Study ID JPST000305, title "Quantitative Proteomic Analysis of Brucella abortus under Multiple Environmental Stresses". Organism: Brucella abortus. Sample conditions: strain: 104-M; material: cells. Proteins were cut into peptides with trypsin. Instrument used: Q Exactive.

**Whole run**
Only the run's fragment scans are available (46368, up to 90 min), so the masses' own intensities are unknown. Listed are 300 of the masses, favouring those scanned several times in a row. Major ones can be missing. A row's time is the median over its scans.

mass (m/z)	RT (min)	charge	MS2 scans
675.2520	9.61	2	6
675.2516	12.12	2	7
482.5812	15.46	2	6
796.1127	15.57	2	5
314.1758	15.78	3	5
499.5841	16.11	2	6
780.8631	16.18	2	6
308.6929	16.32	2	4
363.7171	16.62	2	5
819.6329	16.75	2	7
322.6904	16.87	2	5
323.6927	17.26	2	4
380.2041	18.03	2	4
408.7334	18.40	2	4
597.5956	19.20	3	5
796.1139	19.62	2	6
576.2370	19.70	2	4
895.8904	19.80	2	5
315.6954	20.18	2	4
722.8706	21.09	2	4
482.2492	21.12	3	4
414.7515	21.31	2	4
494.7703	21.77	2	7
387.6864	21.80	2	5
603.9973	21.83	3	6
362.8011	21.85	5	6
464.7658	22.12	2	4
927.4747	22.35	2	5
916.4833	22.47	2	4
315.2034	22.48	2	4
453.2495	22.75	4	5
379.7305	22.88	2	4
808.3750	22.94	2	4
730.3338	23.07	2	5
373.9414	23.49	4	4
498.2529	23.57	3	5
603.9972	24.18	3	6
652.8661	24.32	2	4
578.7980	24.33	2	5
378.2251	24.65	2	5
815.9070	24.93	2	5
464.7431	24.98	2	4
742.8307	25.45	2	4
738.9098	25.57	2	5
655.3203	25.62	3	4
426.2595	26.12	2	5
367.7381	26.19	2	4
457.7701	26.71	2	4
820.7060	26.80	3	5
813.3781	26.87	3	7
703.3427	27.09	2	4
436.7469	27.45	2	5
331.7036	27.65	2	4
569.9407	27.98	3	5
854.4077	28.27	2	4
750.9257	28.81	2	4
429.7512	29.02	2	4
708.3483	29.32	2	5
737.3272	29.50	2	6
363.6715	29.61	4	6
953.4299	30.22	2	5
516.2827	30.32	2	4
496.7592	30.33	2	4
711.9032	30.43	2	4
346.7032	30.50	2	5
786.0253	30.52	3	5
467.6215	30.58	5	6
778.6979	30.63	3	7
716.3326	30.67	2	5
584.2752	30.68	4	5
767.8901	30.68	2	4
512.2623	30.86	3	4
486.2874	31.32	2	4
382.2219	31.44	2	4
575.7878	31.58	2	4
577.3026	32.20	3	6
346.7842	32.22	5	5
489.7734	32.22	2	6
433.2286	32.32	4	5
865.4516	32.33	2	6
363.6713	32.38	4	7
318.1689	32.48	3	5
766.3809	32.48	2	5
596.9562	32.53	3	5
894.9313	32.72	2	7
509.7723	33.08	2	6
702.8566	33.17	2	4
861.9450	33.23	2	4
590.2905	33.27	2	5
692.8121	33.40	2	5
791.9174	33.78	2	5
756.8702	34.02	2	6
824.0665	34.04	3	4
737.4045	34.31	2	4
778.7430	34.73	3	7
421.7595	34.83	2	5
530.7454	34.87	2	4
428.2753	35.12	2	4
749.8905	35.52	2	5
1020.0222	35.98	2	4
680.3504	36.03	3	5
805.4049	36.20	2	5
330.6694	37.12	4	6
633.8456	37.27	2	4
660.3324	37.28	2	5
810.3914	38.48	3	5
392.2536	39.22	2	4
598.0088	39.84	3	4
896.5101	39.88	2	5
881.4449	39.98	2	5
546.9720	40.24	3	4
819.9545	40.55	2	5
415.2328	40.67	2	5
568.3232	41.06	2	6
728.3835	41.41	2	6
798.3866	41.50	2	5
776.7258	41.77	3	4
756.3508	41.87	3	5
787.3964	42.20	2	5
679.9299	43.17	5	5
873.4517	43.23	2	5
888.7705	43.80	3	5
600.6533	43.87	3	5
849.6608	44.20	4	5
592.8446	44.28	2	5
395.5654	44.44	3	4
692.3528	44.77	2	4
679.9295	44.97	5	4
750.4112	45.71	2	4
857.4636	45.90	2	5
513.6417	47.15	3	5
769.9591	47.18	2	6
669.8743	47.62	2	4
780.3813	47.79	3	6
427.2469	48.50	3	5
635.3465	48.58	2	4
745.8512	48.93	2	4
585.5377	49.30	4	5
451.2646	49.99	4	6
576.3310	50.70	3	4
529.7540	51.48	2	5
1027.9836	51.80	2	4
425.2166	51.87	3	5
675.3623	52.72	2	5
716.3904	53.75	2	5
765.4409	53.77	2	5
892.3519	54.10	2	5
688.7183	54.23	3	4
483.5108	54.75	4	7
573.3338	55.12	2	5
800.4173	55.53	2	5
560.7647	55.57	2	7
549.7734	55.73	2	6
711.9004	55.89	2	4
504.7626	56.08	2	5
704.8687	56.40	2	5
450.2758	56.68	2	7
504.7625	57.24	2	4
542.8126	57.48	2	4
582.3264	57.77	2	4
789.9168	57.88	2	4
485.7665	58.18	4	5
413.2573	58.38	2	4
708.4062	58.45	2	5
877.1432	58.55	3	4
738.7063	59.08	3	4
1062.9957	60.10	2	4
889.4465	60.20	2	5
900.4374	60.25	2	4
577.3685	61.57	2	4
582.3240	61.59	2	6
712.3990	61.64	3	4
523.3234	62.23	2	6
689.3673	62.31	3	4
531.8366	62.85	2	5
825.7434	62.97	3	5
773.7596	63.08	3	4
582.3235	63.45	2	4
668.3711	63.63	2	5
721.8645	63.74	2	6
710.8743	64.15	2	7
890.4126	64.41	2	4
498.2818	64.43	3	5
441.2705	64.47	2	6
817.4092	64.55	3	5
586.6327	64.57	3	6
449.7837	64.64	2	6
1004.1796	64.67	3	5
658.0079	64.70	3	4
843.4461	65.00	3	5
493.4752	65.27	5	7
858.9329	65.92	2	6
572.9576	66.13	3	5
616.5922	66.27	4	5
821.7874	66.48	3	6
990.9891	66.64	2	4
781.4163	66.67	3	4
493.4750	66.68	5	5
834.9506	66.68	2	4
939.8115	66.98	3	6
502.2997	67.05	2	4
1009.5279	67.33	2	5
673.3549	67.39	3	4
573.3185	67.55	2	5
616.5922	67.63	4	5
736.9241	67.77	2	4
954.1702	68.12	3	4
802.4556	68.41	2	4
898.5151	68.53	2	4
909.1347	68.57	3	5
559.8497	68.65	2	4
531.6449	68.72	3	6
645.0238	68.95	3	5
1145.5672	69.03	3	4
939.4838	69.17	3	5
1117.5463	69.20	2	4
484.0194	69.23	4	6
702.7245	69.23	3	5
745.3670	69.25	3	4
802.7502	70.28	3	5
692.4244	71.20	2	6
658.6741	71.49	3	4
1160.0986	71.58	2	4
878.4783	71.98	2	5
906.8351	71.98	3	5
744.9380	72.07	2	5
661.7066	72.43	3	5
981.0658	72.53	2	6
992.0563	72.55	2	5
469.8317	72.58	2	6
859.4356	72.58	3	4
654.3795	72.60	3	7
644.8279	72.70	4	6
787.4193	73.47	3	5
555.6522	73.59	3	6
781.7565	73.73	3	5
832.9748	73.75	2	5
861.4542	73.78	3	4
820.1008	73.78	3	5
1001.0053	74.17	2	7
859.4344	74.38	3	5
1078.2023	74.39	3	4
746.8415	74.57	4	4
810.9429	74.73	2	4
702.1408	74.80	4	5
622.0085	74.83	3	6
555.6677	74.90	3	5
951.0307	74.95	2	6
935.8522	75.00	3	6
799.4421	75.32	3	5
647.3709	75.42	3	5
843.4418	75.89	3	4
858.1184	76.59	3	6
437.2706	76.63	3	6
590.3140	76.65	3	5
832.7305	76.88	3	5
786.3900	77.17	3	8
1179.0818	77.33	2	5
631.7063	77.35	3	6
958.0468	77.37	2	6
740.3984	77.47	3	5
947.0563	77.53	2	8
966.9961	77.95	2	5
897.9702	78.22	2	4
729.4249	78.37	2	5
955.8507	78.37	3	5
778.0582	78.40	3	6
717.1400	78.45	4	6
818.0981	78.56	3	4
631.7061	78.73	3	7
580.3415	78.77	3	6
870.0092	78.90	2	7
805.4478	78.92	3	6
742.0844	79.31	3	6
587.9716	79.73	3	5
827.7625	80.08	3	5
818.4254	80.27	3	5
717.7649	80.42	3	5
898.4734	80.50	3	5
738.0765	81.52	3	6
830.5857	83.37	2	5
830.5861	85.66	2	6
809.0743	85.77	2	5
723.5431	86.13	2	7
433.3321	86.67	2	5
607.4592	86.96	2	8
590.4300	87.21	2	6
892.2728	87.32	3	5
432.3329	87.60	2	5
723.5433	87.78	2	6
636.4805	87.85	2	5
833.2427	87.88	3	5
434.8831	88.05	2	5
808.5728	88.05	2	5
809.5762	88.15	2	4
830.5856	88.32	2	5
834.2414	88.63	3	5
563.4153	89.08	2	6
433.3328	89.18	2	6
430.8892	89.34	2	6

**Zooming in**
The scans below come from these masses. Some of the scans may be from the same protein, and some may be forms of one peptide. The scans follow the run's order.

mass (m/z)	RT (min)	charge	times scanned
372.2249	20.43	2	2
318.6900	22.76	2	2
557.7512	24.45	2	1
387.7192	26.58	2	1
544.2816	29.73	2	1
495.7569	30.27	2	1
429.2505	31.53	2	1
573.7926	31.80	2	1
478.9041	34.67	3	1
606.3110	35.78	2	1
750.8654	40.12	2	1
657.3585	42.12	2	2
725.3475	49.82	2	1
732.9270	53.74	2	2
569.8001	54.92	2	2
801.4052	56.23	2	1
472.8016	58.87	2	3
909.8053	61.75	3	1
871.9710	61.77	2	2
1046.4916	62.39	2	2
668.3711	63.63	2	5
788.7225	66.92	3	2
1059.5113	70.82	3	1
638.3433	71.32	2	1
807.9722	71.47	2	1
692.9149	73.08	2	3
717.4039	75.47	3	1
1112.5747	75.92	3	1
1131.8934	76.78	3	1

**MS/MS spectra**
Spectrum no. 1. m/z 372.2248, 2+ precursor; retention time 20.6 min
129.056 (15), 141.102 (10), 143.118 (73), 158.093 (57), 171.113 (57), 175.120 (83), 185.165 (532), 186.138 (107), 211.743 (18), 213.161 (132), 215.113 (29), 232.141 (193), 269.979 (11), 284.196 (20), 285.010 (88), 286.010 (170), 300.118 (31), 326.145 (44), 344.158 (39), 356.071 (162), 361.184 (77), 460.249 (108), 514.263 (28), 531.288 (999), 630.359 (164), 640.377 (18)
Best candidate: LVAVEGR
Reliability: 99%
Marked peaks: 175.120 (y1), 232.141 (y2), 361.184 (y3), 460.249 (y4), 531.288 (y5), 630.359 (y6), 213.161 (b2), 284.196 (b3), 158.093 (y1-NH3), 215.113 (y2-NH3), 344.158 (y3-NH3), 514.263 (y5-NH3), 185.165 (a2), 143.118 (internal-VA-CO), 171.113 (internal-VA)

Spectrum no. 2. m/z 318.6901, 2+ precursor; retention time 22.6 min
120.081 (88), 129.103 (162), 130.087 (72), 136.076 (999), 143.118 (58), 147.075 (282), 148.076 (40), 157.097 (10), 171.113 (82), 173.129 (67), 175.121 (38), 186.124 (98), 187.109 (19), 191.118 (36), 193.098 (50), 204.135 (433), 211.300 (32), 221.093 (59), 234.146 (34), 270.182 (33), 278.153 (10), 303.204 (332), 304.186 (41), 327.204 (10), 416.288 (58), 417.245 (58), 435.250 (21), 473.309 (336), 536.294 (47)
Best candidate: unassigned

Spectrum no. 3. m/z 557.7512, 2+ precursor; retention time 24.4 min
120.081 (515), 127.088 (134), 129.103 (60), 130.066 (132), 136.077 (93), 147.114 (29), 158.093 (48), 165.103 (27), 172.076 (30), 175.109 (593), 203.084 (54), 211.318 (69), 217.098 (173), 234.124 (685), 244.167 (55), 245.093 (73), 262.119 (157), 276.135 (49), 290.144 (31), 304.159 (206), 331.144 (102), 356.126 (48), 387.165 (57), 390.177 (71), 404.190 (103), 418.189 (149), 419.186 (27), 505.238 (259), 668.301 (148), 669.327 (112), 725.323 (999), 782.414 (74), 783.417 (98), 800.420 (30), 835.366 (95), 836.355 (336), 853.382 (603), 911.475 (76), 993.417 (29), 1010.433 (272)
Best candidate: NFQGYTNDR
Reliability: 99%
Marked peaks: 290.144 (y2), 404.190 (y3), 505.238 (y4), 668.301 (y5), 725.323 (y6), 853.382 (y7), 262.119 (b2), 390.177 (b3), 158.093 (y1-NH3), 387.165 (y3-NH3), 835.366 (y7-H2O), 836.355 (y7-NH3), 418.189 (y7-H2O++), 245.093 (b2-NH3), 234.124 (a2), 276.135 (internal-FQ), 120.081 (F immonium), 136.077 (Y immonium)

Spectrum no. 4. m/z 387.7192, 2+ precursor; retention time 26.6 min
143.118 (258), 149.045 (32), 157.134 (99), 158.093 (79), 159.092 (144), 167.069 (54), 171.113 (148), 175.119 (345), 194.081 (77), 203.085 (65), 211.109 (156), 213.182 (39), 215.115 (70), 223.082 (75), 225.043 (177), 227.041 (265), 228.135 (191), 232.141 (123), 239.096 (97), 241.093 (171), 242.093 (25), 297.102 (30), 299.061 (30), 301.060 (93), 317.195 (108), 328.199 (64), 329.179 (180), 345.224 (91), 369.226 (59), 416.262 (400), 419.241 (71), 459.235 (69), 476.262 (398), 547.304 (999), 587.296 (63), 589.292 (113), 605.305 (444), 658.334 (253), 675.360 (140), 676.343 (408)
Best candidate: VQMAIGR
Reliability: 99%
Marked peaks: 175.119 (y1), 232.141 (y2), 345.224 (y3), 416.262 (y4), 547.304 (y5), 675.360 (y6), 228.135 (b2), 158.093 (y1-NH3), 215.115 (y2-NH3), 328.199 (y3-NH3), 658.334 (y6-NH3), 211.109 (b2-NH3), 203.085 (internal-MA)
Probably mixed in: VAEGPFR/2 at m/z 388.21, with 171.113 (b2), 419.241 (y3), 476.262 (y4), 605.305 (y5), 676.343 (y6)

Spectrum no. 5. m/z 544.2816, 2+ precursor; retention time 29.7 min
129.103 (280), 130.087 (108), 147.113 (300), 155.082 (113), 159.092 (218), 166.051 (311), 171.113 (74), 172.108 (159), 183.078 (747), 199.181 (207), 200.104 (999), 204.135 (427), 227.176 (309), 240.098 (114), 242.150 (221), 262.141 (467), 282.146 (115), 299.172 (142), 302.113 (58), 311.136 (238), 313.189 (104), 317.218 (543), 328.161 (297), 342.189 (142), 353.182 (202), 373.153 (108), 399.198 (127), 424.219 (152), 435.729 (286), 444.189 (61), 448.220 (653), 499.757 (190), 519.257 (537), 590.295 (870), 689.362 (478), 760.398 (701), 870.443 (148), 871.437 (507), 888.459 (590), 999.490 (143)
Best candidate: AQQAVAAWDK
Reliability: 99%
Marked peaks: 147.113 (y1), 262.141 (y2), 448.220 (y3), 519.257 (y4), 590.295 (y5), 689.362 (y6), 760.398 (y7), 888.459 (y8), 200.104 (b2), 328.161 (b3), 399.198 (b4), 129.103 (y1-H2O), 130.087 (y1-NH3), 870.443 (y8-H2O), 871.437 (y8-NH3), 435.729 (y8-H2O++), 999.490 (y9-NH3), 499.757 (y9-H2O++), 183.078 (b2-NH3), 311.136 (b3-NH3), 172.108 (a2), 171.113 (internal-AV), 242.150 (internal-AVA), 299.172 (internal-QAV), 302.113 (internal-WD), 313.189 (internal-AVAA), 373.153 (internal-AWD), 444.189 (internal-AAWD), 159.092 (W immonium)

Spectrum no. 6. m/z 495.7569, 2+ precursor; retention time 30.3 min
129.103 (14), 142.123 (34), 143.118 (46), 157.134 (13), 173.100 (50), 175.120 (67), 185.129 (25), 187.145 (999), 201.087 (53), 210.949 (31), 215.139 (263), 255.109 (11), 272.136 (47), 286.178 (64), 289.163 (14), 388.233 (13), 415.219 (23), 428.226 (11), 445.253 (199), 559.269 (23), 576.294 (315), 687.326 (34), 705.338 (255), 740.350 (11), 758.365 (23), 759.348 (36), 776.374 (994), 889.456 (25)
Best candidate: TLAEMGVNR
Reliability: 99%
Marked peaks: 175.120 (y1), 289.163 (y2), 388.233 (y3), 445.253 (y4), 576.294 (y5), 705.338 (y6), 776.374 (y7), 889.456 (y8), 215.139 (b2), 286.178 (b3), 415.219 (b4), 272.136 (y2-NH3), 428.226 (y4-NH3), 559.269 (y5-NH3), 687.326 (y6-H2O), 758.365 (y7-H2O), 759.348 (y7-NH3), 187.145 (a2), 157.134 (internal-LA-CO), 185.129 (internal-LA), 201.087 (internal-AE)

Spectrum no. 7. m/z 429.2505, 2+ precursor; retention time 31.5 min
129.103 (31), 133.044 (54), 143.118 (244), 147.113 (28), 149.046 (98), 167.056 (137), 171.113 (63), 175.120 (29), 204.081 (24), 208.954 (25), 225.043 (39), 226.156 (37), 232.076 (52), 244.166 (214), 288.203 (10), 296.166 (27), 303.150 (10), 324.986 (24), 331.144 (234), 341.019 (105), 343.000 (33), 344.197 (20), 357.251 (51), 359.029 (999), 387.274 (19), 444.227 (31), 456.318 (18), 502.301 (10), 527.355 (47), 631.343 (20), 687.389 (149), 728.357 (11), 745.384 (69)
Best candidate: AVC[Carbamidomethyl]AVLPK
Reliability: 99%
Marked peaks: 147.113 (y1), 244.166 (y2), 357.251 (y3), 456.318 (y4), 527.355 (y5), 687.389 (y6), 344.197 (y6++), 171.113 (b2), 331.144 (b3), 129.103 (y1-H2O), 226.156 (y2-H2O), 143.118 (a2), 303.150 (a3), 444.227 (internal-C[Carbamidomethyl]AVL), 133.044 (C(cam) immonium)
Probably mixed in: INEDVLR/2 at m/z 429.74, with 175.120 (y1), 288.203 (y2), 387.274 (y3), 502.301 (y4), 631.343 (y5), 745.384 (y6)

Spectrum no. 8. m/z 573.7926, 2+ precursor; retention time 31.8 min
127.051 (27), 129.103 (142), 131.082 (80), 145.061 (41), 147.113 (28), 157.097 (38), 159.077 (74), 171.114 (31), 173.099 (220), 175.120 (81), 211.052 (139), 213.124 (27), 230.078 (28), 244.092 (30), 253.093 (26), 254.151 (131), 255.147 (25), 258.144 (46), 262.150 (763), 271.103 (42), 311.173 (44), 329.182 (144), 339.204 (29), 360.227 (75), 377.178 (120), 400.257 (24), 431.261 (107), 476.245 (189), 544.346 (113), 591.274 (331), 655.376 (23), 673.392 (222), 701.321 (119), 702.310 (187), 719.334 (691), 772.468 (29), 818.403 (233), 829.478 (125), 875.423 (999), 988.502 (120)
Best candidate: ASLGVQDVDSR
Reliability: 99%
Marked peaks: 175.120 (y1), 262.150 (y2), 377.178 (y3), 476.245 (y4), 591.274 (y5), 719.334 (y6), 818.403 (y7), 875.423 (y8), 988.502 (y9), 159.077 (b2), 329.182 (b4), 701.321 (y6-H2O), 702.310 (y6-NH3), 254.151 (b3-H2O), 311.173 (b4-H2O), 131.082 (a2), 129.103 (internal-GV-CO), 157.097 (internal-GV), 171.114 (internal-LG), 244.092 (internal-QD), 258.144 (internal-SLG)
Probably mixed in: GDGSGVELANVK/2 at m/z 573.29, with 147.113 (y1), 230.078 (b3), 360.227 (y3), 431.261 (y4), 544.346 (y5), 673.392 (y6), 829.478 (y8)

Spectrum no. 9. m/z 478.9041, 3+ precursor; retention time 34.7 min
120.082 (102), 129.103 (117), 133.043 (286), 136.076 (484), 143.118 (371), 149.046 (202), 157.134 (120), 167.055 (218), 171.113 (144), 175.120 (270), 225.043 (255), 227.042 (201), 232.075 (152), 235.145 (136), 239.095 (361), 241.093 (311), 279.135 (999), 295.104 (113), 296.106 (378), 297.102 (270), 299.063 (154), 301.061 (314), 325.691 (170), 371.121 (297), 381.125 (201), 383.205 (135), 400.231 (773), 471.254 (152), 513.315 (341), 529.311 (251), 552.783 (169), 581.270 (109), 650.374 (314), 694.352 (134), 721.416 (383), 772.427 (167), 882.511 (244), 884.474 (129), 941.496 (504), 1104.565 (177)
Best candidate: VAC[Carbamidomethyl]YGYAHLPQR
Reliability: 99%
Marked peaks: 175.120 (y1), 400.231 (y3), 513.315 (y4), 650.374 (y5), 325.691 (y5++), 721.416 (y6), 884.474 (y7), 941.496 (y8), 471.254 (y8++), 1104.565 (y9), 552.783 (y9++), 171.113 (b2), 383.205 (y3-NH3), 143.118 (a2), 232.075 (internal-AC[Carbamidomethyl]), 381.125 (internal-C[Carbamidomethyl]YG), 133.043 (C(cam) immonium), 136.076 (Y immonium)

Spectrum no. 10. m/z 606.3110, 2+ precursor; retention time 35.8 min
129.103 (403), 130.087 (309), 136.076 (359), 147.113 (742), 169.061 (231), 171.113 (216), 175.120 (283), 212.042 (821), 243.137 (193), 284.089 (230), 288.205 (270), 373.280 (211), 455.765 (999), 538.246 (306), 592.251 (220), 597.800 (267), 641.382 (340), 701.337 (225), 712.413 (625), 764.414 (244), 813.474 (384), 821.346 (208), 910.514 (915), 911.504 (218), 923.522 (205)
Best candidate: EGDPTAHMLLK
Reliability: 98%
Marked peaks: 147.113 (y1), 373.280 (y3), 641.382 (y5), 712.413 (y6), 813.474 (y7), 910.514 (y8), 455.765 (y8++), 129.103 (y1-H2O), 130.087 (y1-NH3), 169.061 (b2-H2O), 284.089 (b3-H2O), 597.800 (precursor-NH3++), 538.246 (internal-PTAHM)

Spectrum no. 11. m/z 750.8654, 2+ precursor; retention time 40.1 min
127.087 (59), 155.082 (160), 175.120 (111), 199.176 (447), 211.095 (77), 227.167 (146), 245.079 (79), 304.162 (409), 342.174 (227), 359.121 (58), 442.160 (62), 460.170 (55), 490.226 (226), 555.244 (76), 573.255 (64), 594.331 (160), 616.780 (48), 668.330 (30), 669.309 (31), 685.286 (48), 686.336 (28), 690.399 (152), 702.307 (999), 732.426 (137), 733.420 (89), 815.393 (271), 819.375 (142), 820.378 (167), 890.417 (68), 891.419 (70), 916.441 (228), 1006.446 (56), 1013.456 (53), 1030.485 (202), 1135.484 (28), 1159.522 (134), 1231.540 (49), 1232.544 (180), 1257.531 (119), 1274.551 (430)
Best candidate: LIDENTLPDADER
Reliability: 99%
Marked peaks: 175.120 (y1), 304.162 (y2), 490.226 (y4), 702.307 (y6), 815.393 (y7), 916.441 (y8), 1030.485 (y9), 1159.522 (y10), 1274.551 (y11), 686.336 (b6), 685.286 (y6-NH3), 1013.456 (y9-NH3), 1257.531 (y11-NH3), 668.330 (b6-H2O), 669.309 (b6-NH3), 245.079 (internal-DE), 359.121 (internal-DEN), 460.170 (internal-DENT)

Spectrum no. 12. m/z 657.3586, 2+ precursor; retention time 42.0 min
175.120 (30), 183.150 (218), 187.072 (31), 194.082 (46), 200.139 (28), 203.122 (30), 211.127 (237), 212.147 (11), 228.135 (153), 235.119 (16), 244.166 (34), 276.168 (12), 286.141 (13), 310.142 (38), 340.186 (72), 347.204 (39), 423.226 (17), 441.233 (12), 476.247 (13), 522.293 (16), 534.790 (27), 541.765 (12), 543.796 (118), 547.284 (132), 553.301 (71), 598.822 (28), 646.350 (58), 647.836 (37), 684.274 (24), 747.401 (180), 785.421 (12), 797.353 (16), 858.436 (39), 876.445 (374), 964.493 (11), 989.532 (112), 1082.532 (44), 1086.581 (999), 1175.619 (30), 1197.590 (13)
Best candidate: VQPIETVAEATR
Reliability: 99%
Marked peaks: 175.120 (y1), 276.168 (y2), 347.204 (y3), 476.247 (y4), 547.284 (y5), 646.350 (y6), 747.401 (y7), 876.445 (y8), 989.532 (y9), 1086.581 (y10), 543.796 (y10++), 228.135 (b2), 858.436 (y8-H2O), 534.790 (y10-H2O++), 598.822 (y11-H2O++), 200.139 (a2), 340.186 (internal-PIE), 441.233 (internal-PIET)

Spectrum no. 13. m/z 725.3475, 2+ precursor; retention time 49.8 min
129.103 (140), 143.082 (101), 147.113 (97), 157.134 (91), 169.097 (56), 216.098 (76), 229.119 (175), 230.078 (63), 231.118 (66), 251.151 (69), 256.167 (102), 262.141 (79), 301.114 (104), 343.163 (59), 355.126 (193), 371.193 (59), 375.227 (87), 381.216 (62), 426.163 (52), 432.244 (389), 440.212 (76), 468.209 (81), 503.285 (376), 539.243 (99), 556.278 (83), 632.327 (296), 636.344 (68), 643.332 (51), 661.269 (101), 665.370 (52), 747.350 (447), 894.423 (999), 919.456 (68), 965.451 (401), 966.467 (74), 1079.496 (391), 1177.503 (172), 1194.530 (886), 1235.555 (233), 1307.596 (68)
Best candidate: AAIDNAFDEAGLDK
Reliability: 99%
Marked peaks: 147.113 (y1), 262.141 (y2), 375.227 (y3), 432.244 (y4), 503.285 (y5), 632.327 (y6), 747.350 (y7), 894.423 (y8), 965.451 (y9), 1079.496 (y10), 1194.530 (y11), 1307.596 (y12), 143.082 (b2), 256.167 (b3), 371.193 (b4), 556.278 (b6), 129.103 (y1-H2O), 1177.503 (y11-NH3), 468.209 (b5-NH3), 539.243 (b6-NH3), 229.119 (internal-ID), 230.078 (internal-DN), 301.114 (internal-DNA), 343.163 (internal-IDN)

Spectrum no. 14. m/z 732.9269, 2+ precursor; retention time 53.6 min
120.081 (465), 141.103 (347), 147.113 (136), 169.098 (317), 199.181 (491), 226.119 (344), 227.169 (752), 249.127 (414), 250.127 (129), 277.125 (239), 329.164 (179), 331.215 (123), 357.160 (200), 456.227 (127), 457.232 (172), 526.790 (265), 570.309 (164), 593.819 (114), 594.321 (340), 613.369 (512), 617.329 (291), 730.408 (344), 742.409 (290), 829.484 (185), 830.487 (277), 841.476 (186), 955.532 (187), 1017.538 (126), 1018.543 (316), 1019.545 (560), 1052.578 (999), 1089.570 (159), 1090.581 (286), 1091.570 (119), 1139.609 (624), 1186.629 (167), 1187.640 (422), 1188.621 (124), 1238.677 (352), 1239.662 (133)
Best candidate: LLVSPNVEPEVIR
Reliability: 99%
Marked peaks: 613.369 (y5), 742.409 (y6), 841.476 (y7), 955.532 (y8), 1052.578 (y9), 526.790 (y9++), 1139.609 (y10), 570.309 (y10++), 1238.677 (y11), 199.181 (a2)
Probably mixed in: FEPAGMVIGNDAIK/2 at m/z 731.38, with 147.113 (y1), 617.329 (y6), 730.408 (y7), 829.484 (y8), 1017.538 (y10)

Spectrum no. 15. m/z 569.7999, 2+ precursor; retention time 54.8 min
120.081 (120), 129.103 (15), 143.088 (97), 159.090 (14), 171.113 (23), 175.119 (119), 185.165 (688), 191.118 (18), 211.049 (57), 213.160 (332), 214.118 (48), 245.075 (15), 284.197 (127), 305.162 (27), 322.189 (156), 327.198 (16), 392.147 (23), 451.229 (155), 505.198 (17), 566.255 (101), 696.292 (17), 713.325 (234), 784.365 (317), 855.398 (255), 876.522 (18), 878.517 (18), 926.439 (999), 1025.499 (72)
Best candidate: LVAAAFDEFR
Reliability: 99%
Marked peaks: 175.119 (y1), 322.189 (y2), 451.229 (y3), 566.255 (y4), 713.325 (y5), 784.365 (y6), 855.398 (y7), 926.439 (y8), 1025.499 (y9), 213.160 (b2), 284.197 (b3), 305.162 (y2-NH3), 696.292 (y5-NH3), 185.165 (a2), 171.113 (internal-VA), 214.118 (internal-AAA), 245.075 (internal-DE), 392.147 (internal-FDE), 120.081 (F immonium)

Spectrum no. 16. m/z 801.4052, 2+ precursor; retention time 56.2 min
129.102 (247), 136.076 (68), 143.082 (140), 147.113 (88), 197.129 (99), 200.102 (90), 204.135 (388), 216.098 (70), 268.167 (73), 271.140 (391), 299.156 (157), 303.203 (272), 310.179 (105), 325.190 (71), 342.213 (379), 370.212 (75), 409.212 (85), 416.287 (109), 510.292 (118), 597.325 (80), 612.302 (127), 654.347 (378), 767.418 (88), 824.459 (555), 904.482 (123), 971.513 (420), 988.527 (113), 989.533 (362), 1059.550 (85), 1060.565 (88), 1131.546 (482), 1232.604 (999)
Best candidate: AAAGVTC[Carbamidomethyl]FGLGSSLYK
Reliability: 99%
Marked peaks: 147.113 (y1), 310.179 (y2), 510.292 (y4), 597.325 (y5), 654.347 (y6), 767.418 (y7), 824.459 (y8), 971.513 (y9), 1131.546 (y10), 1232.604 (y11), 143.082 (b2), 271.140 (b4), 370.212 (b5), 129.102 (y1-H2O), 342.213 (a5), 200.102 (internal-AAG), 136.076 (Y immonium)

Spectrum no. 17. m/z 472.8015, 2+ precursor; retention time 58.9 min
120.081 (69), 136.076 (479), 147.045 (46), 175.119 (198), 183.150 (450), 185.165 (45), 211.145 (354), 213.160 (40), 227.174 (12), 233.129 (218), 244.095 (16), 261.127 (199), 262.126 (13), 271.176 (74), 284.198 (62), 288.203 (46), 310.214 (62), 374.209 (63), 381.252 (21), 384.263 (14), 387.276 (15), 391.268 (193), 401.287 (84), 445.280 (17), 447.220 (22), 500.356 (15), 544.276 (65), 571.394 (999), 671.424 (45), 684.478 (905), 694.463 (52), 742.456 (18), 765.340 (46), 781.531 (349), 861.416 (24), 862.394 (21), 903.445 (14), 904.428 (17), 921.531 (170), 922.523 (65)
Best candidate: YPLVAILR
Reliability: 98%
Marked peaks: 175.119 (y1), 288.203 (y2), 401.287 (y3), 571.394 (y5), 684.478 (y6), 781.531 (y7), 391.268 (y7++), 261.127 (b2), 374.209 (b3), 271.176 (y2-NH3), 384.263 (y3-NH3), 233.129 (a2), 183.150 (internal-PL-CO), 185.165 (internal-LV-CO), 211.145 (internal-PL), 213.160 (internal-LV), 227.174 (internal-IL), 284.198 (internal-LVA), 310.214 (internal-PLV), 381.252 (internal-PLVA), 136.076 (Y immonium)

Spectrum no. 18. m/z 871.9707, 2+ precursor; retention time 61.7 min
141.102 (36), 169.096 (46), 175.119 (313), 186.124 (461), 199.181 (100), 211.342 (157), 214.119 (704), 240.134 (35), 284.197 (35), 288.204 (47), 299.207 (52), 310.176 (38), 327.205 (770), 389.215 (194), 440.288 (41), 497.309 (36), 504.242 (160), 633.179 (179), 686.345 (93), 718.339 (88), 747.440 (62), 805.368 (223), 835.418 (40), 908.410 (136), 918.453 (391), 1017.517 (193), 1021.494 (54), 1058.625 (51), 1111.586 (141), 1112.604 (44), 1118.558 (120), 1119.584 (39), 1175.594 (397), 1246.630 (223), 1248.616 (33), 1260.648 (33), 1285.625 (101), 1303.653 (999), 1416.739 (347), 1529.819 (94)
Best candidate: NVLIGAGTVLSVDDVDR
Reliability: 99%
Marked peaks: 175.119 (y1), 389.215 (y3), 504.242 (y4), 718.339 (y6), 805.368 (y7), 918.453 (y8), 1017.517 (y9), 1175.594 (y11), 1246.630 (y12), 1303.653 (y13), 1416.739 (y14), 1529.819 (y15), 214.119 (b2), 327.205 (b3), 440.288 (b4), 497.309 (b5), 310.176 (b3-NH3), 186.124 (a2), 299.207 (a3), 284.197 (internal-LIG)

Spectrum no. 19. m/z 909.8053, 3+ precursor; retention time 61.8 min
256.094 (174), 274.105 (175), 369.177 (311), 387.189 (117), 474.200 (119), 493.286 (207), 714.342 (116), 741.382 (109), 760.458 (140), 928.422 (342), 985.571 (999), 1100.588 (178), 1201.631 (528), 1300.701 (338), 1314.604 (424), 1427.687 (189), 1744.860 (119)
Best candidate: DGTILGFGHSGSANIVTDPQTSLVNVK
Reliability: 90%
Marked peaks: 760.458 (y7), 985.571 (y9), 493.286 (y9++), 1100.588 (y10), 1201.631 (y11), 1300.701 (y12), 274.105 (b3), 387.189 (b4), 1314.604 (b14), 1427.687 (b15), 714.342 (b15++), 256.094 (b3-H2O), 369.177 (b4-H2O)

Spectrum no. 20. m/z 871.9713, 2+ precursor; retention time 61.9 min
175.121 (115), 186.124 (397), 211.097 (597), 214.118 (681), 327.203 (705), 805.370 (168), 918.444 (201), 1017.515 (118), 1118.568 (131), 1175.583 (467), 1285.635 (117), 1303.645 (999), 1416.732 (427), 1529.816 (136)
Same precursor as scan 18 and at about the same time. Shared peaks include that scan's y1, y7, y8, y9, y11, y13, y14 and y15.
Best candidate: NVLIGAGTVLSVDDVDR
Reliability: 99%
Marked peaks: 175.121 (y1), 805.370 (y7), 918.444 (y8), 1017.515 (y9), 1118.568 (y10), 1175.583 (y11), 1303.645 (y13), 1416.732 (y14), 1529.816 (y15), 214.118 (b2), 327.203 (b3), 1285.635 (y13-H2O), 186.124 (a2)

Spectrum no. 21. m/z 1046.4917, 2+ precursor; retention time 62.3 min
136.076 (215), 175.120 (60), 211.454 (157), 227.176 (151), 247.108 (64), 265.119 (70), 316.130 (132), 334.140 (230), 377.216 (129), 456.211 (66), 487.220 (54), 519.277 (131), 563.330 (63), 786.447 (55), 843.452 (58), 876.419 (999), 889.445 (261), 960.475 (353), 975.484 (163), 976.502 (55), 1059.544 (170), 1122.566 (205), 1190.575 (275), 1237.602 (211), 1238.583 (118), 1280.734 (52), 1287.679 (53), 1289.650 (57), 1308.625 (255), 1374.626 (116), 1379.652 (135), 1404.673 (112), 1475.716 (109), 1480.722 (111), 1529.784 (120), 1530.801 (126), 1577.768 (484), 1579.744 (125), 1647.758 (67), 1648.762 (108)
Best candidate: YTSYPTAADFVPVGMDTTR
Reliability: 99%
Marked peaks: 175.120 (y1), 377.216 (y3), 876.419 (y8), 975.484 (y9), 1122.566 (y10), 1237.602 (y11), 1308.625 (y12), 1379.652 (y13), 1480.722 (y14), 1577.768 (y15), 265.119 (b2), 247.108 (b2-H2O), 334.140 (b3-H2O), 456.211 (internal-PTAAD), 136.076 (Y immonium)
Probably mixed in: LIAFGDADVMVAGGTESPVSR/2 at m/z 1046.53, with 227.176 (b2), 889.445 (y9), 960.475 (y10), 1059.544 (y11), 1289.650 (y13), 1475.716 (y15)

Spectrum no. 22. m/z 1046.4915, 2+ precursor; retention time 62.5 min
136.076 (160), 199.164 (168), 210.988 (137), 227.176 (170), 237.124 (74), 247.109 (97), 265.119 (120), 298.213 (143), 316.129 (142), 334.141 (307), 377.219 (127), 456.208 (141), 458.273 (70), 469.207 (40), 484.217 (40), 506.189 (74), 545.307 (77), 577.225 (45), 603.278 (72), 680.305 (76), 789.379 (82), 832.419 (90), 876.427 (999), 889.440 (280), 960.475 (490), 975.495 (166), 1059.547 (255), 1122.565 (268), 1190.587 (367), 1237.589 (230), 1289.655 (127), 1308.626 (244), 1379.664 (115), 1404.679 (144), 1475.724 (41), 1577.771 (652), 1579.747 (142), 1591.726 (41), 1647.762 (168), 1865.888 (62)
Same precursor as scan 21 and at about the same time. The peaks in common include scan 21's y3, y8, y9, y10, y11, y12, y13 and y15.
Best candidate: YTSYPTAADFVPVGMDTTR
Reliability: 99%
Marked peaks: 377.219 (y3), 680.305 (y6), 876.427 (y8), 975.495 (y9), 1122.565 (y10), 1237.589 (y11), 1308.626 (y12), 1379.664 (y13), 1577.771 (y15), 789.379 (y15++), 265.119 (b2), 247.109 (b2-H2O), 334.141 (b3-H2O), 237.124 (a2), 456.208 (internal-PTAAD), 603.278 (internal-PTAADF), 136.076 (Y immonium)
Probably mixed in: LIAFGDADVMVAGGTESPVSR/2 at m/z 1046.53, with 227.176 (b2), 298.213 (b3), 458.273 (y4), 545.307 (y5), 832.419 (y8), 889.440 (y9), 960.475 (y10), 1059.547 (y11), 1190.587 (y12), 1289.655 (y13), 1404.679 (y14), 1475.724 (y15), 1647.762 (y17)

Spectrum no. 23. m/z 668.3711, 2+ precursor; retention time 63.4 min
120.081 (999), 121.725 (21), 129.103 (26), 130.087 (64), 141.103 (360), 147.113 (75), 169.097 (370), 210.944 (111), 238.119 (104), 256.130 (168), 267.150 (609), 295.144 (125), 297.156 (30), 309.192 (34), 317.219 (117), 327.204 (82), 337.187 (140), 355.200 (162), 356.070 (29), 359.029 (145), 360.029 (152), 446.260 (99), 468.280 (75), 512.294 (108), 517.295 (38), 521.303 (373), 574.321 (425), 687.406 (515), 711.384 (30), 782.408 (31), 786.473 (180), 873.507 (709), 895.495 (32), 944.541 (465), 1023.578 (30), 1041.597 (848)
Best candidate: FFPASVLGAEGIK
Reliability: 99%
Marked peaks: 147.113 (y1), 317.219 (y3), 446.260 (y4), 517.295 (y5), 574.321 (y6), 687.406 (y7), 786.473 (y8), 873.507 (y9), 944.541 (y10), 1041.597 (y11), 521.303 (y11++), 295.144 (b2), 129.103 (y1-H2O), 130.087 (y1-NH3), 1023.578 (y11-H2O), 512.294 (y11-H2O++), 267.150 (a2), 141.103 (internal-PA-CO), 169.097 (internal-PA), 238.119 (internal-PAS-H2O), 256.130 (internal-PAS), 355.200 (internal-PASV), 468.280 (internal-PASVL), 120.081 (F immonium)

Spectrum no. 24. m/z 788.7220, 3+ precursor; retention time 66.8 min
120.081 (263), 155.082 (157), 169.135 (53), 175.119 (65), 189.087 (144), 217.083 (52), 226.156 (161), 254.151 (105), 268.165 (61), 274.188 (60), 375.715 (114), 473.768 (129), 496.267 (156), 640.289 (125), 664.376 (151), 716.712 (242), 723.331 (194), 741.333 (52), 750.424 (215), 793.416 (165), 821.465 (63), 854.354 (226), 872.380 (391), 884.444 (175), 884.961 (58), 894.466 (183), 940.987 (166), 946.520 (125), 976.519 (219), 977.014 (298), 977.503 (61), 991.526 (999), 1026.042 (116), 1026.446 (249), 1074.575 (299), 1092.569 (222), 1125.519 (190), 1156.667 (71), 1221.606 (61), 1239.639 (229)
Best candidate: AGSHGMVTMPGVFTPTEAFSAIR
Reliability: 99%
Marked peaks: 175.119 (y1), 664.376 (y6), 793.416 (y7), 894.466 (y8), 991.526 (y9), 496.267 (y9++), 1092.569 (y10), 1239.639 (y11), 640.289 (b7), 741.333 (b8), 872.380 (b9), 1026.446 (b11), 1125.519 (b12), 1074.575 (y10-H2O), 1221.606 (y11-H2O), 723.331 (b8-H2O), 854.354 (b9-H2O), 155.082 (internal-PG), 254.151 (internal-PGV), 120.081 (F immonium)

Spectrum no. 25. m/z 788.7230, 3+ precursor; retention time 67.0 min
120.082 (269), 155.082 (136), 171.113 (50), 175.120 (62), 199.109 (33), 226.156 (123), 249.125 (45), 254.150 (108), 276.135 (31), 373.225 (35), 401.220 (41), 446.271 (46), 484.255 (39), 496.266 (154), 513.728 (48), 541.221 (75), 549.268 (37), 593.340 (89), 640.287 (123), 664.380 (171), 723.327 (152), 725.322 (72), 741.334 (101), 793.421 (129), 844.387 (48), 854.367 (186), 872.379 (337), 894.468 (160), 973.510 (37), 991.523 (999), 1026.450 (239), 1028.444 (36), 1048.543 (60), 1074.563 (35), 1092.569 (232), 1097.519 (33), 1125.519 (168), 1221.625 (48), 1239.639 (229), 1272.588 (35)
Same precursor as scan 24 and at about the same time. Shared peaks include that scan's y1, y6, y7, y8, y9, y9++, y10 and y11.
Best candidate: AGSHGMVTMPGVFTPTEAFSAIR
Reliability: 99%
Marked peaks: 175.120 (y1), 446.271 (y4), 593.340 (y5), 664.380 (y6), 793.421 (y7), 894.468 (y8), 991.523 (y9), 496.266 (y9++), 1092.569 (y10), 1239.639 (y11), 541.221 (b6), 640.287 (b7), 741.334 (b8), 872.379 (b9), 1026.450 (b11), 513.728 (b11++), 1125.519 (b12), 1272.588 (b13), 973.510 (y9-H2O), 1074.563 (y10-H2O), 1221.625 (y11-H2O), 723.327 (b8-H2O), 854.367 (b9-H2O), 844.387 (a9), 1097.519 (a12), 155.082 (internal-PG), 171.113 (internal-TP-CO), 199.109 (internal-TP), 249.125 (internal-FT), 254.150 (internal-PGV), 401.220 (internal-PGVF), 120.082 (F immonium)

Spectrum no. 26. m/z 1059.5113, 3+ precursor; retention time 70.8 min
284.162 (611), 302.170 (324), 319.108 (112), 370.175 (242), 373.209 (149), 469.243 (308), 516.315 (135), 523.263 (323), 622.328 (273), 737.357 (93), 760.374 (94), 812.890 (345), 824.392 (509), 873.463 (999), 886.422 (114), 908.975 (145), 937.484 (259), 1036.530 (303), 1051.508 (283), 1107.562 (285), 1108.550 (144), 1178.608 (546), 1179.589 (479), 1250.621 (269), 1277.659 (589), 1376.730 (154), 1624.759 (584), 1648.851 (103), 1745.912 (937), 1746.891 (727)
Best candidate: C[Carbamidomethyl]GTLIGFGPSSISQFPGGYAQNISDVGQYR
Reliability: 90%
Marked peaks: 523.263 (y4), 622.328 (y5), 737.357 (y6), 824.392 (y7), 937.484 (y8), 469.243 (y8++), 1051.508 (y9), 1179.589 (y10), 1250.621 (y11), 1624.759 (y15), 812.890 (y15++), 886.422 (y16++), 319.108 (b3)
Probably mixed in: TSLAPGSQVVAAYLEDAGLQK/2 at m/z 1059.56, with 302.170 (b3), 373.209 (b4), 516.315 (y5), 873.463 (y8), 1036.530 (y9), 1107.562 (y10), 1178.608 (y11), 1648.851 (y16), 1745.912 (y17)

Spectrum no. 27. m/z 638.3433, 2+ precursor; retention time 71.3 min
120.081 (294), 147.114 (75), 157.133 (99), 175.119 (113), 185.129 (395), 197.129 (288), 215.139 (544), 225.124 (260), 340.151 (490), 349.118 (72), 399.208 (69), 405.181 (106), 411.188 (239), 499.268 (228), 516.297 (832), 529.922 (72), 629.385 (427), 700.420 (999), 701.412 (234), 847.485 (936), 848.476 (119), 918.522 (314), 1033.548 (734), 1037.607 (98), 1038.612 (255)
Best candidate: ELDAFALPLMR
Reliability: 99%
Marked peaks: 175.119 (y1), 516.297 (y4), 629.385 (y5), 700.420 (y6), 847.485 (y7), 918.522 (y8), 1033.548 (y9), 499.268 (y4-NH3), 225.124 (b2-H2O), 340.151 (b3-H2O), 411.188 (b4-H2O), 215.139 (a2), 157.133 (internal-AL-CO), 185.129 (internal-AL), 120.081 (F immonium)

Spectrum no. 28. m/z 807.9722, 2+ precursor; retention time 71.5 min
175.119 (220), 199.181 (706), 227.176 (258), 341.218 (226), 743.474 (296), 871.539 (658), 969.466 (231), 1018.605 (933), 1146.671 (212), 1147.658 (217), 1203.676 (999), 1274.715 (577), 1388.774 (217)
Best candidate: ILNAGQFQTVLAAIR
Reliability: 99%
Marked peaks: 175.119 (y1), 743.474 (y7), 871.539 (y8), 1018.605 (y9), 1146.671 (y10), 1203.676 (y11), 1274.715 (y12), 1388.774 (y13), 227.176 (b2), 341.218 (b3), 199.181 (a2)

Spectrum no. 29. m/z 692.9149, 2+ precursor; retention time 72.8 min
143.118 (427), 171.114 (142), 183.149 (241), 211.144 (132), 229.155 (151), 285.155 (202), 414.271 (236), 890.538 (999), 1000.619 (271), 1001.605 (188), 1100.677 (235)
Best candidate: GLNPLPIFVSSLK
Reliability: 85%
Marked peaks: 890.538 (y8), 1100.677 (y10), 171.114 (b2), 285.155 (b3), 143.118 (a2), 183.149 (internal-PL-CO), 211.144 (internal-PL)

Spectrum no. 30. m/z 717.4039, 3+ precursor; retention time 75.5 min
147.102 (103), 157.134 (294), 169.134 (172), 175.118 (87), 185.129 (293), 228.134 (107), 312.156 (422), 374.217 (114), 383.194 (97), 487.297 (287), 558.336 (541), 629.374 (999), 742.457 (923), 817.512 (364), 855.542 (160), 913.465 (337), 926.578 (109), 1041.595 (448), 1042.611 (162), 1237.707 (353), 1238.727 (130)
Best candidate: ALVQSGQTQPVDALIAALQAR
Reliability: 99%
Marked peaks: 175.118 (y1), 374.217 (y3), 487.297 (y4), 558.336 (y5), 629.374 (y6), 742.457 (y7), 855.542 (y8), 926.578 (y9), 1041.595 (y10), 1237.707 (y12), 185.129 (b2), 913.465 (b9), 157.134 (a2), 228.134 (internal-VQ), 312.156 (internal-PVD), 383.194 (internal-PVDA)

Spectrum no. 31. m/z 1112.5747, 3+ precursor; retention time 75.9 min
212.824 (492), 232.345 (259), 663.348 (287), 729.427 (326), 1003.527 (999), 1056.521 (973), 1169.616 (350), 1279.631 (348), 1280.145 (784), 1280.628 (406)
Best candidate: IVTDSFIGFGYQPVGIDHFALPDDDLAIAAR via the M+2 peak
Reliability: 60%
Marked peaks: 729.427 (y7), 1056.521 (y10), 1169.616 (y11), 1003.527 (y19++), 1279.631 (y24++), 663.348 (b6)

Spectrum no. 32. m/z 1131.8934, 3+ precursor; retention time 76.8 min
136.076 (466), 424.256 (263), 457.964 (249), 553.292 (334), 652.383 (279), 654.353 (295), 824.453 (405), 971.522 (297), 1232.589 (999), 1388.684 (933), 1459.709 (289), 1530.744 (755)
Best candidate: DIPVGAVGGVSQNDFATYAAAGVTC[Carbamidomethyl]FGLGSSLYK via the M+1 peak
Reliability: 60%
Marked peaks: 654.353 (y6), 824.453 (y8), 971.522 (y9), 1232.589 (y11), 1388.684 (y13), 1459.709 (y14), 1530.744 (y15), 553.292 (b6), 424.256 (internal-PVGAV), 136.076 (Y immonium)

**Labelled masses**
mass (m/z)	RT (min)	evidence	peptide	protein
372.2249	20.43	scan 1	LVAVEGR	hemN-1
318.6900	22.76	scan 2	unlabelled	-
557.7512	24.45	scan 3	NFQGYTNDR	hemN-1
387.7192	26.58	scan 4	VQMAIGR	hemN-1
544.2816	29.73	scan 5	AQQAVAAWDK	2-dehydro-3-deoxyphosphogalactonate aldolase, hypothetical (Q579F5)
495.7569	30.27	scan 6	TLAEMGVNR	hemN-1
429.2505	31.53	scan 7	AVC[Carbamidomethyl]AVLPK	2-dehydro-3-deoxyphosphogalactonate aldolase, hypothetical (Q579F5)
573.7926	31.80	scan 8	ASLGVQDVDSR	hemN-1
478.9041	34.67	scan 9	VAC[Carbamidomethyl]YGYAHLPQR	hemN-1
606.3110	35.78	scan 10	EGDPTAHMLLK	ATPase BadF/BadG/BcrA/BcrD type domain-containing protein (Q577S0)
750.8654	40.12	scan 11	LIDENTLPDADER	hemN-1
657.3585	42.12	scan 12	VQPIETVAEATR	hemN-1
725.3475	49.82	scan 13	AAIDNAFDEAGLDK	ATPase BadF/BadG/BcrA/BcrD type domain-containing protein (Q577S0)
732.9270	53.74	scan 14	LLVSPNVEPEVIR	2-dehydro-3-deoxyphosphogalactonate aldolase, hypothetical (Q579F5)
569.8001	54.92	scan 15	LVAAAFDEFR	hemN-1
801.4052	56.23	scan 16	AAAGVTC[Carbamidomethyl]FGLGSSLYK	2-dehydro-3-deoxyphosphogalactonate aldolase, hypothetical (Q579F5)
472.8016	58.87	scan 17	YPLVAILR	2-dehydro-3-deoxyphosphogalactonate aldolase, hypothetical (Q579F5)
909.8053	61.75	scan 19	DGTILGFGHSGSANIVTDPQTSLVNVK	ATPase BadF/BadG/BcrA/BcrD type domain-containing protein (Q577S0)
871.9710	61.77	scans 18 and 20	NVLIGAGTVLSVDDVDR	2-dehydro-3-deoxyphosphogalactonate aldolase, hypothetical (Q579F5)
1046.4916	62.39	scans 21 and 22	YTSYPTAADFVPVGMDTTR	hemN-1
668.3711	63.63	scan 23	FFPASVLGAEGIK	2-dehydro-3-deoxyphosphogalactonate aldolase, hypothetical (Q579F5)
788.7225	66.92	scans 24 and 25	AGSHGMVTMPGVFTPTEAFSAIR	2-dehydro-3-deoxyphosphogalactonate aldolase, hypothetical (Q579F5)
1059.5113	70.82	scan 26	C[Carbamidomethyl]GTLIGFGPSSISQFPGGYAQNISDVGQYR	hemN-1
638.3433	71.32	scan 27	ELDAFALPLMR	cobN
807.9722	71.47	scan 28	ILNAGQFQTVLAAIR	hemN-1
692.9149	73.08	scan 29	GLNPLPIFVSSLK	cobN
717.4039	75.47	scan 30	ALVQSGQTQPVDALIAALQAR	cobN
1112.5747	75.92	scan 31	IVTDSFIGFGYQPVGIDHFALPDDDLAIAAR via the M+2 peak (uncertain)	hemN-1, if the peptide is right
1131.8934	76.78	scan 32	DIPVGAVGGVSQNDFATYAAAGVTC[Carbamidomethyl]FGLGSSLYK via the M+1 peak (uncertain)	2-dehydro-3-deoxyphosphogalactonate aldolase, hypothetical (Q579F5), if the peptide is right

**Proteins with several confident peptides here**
- Scans 1, 3, 4, 6, 8, 9, 11, 12, 15, 21, 22, 26 and 28: 12 peptides of Coproporphyrinogen-III oxidase (hemN-1, Q57E87). These scans cover residues 17-35, 112-126, 153-191, 232-243, 249-261, 304-342, 404-410 and 424-433 of its 444 residues. Scan 31 may belong here too.
- Scans 5, 7, 14, 16, 17, 18, 20, 23, 24 and 25: 8 peptides of 2-dehydro-3-deoxyphosphogalactonate aldolase, hypothetical (BruAb2_0295, Q579F5). These scans cover residues 12-19, 64-80, 88-100, 102-124, 132-152, 171-186 and 198-207 of its 210 residues. Scan 32 may belong here too.
- Scans 10, 13 and 19: 3 peptides of ATPase BadF/BadG/BcrA/BcrD type domain-containing protein (BruAb2_0708, Q577S0). These scans cover residues 23-63 and 214-224 of its 295 residues.
- Scans 27, 29 and 30: 3 peptides of Cobaltochelatase subunit CobN (cobN, Q57CJ2). These scans cover residues 209-242 and 489-499 of its 1263 residues.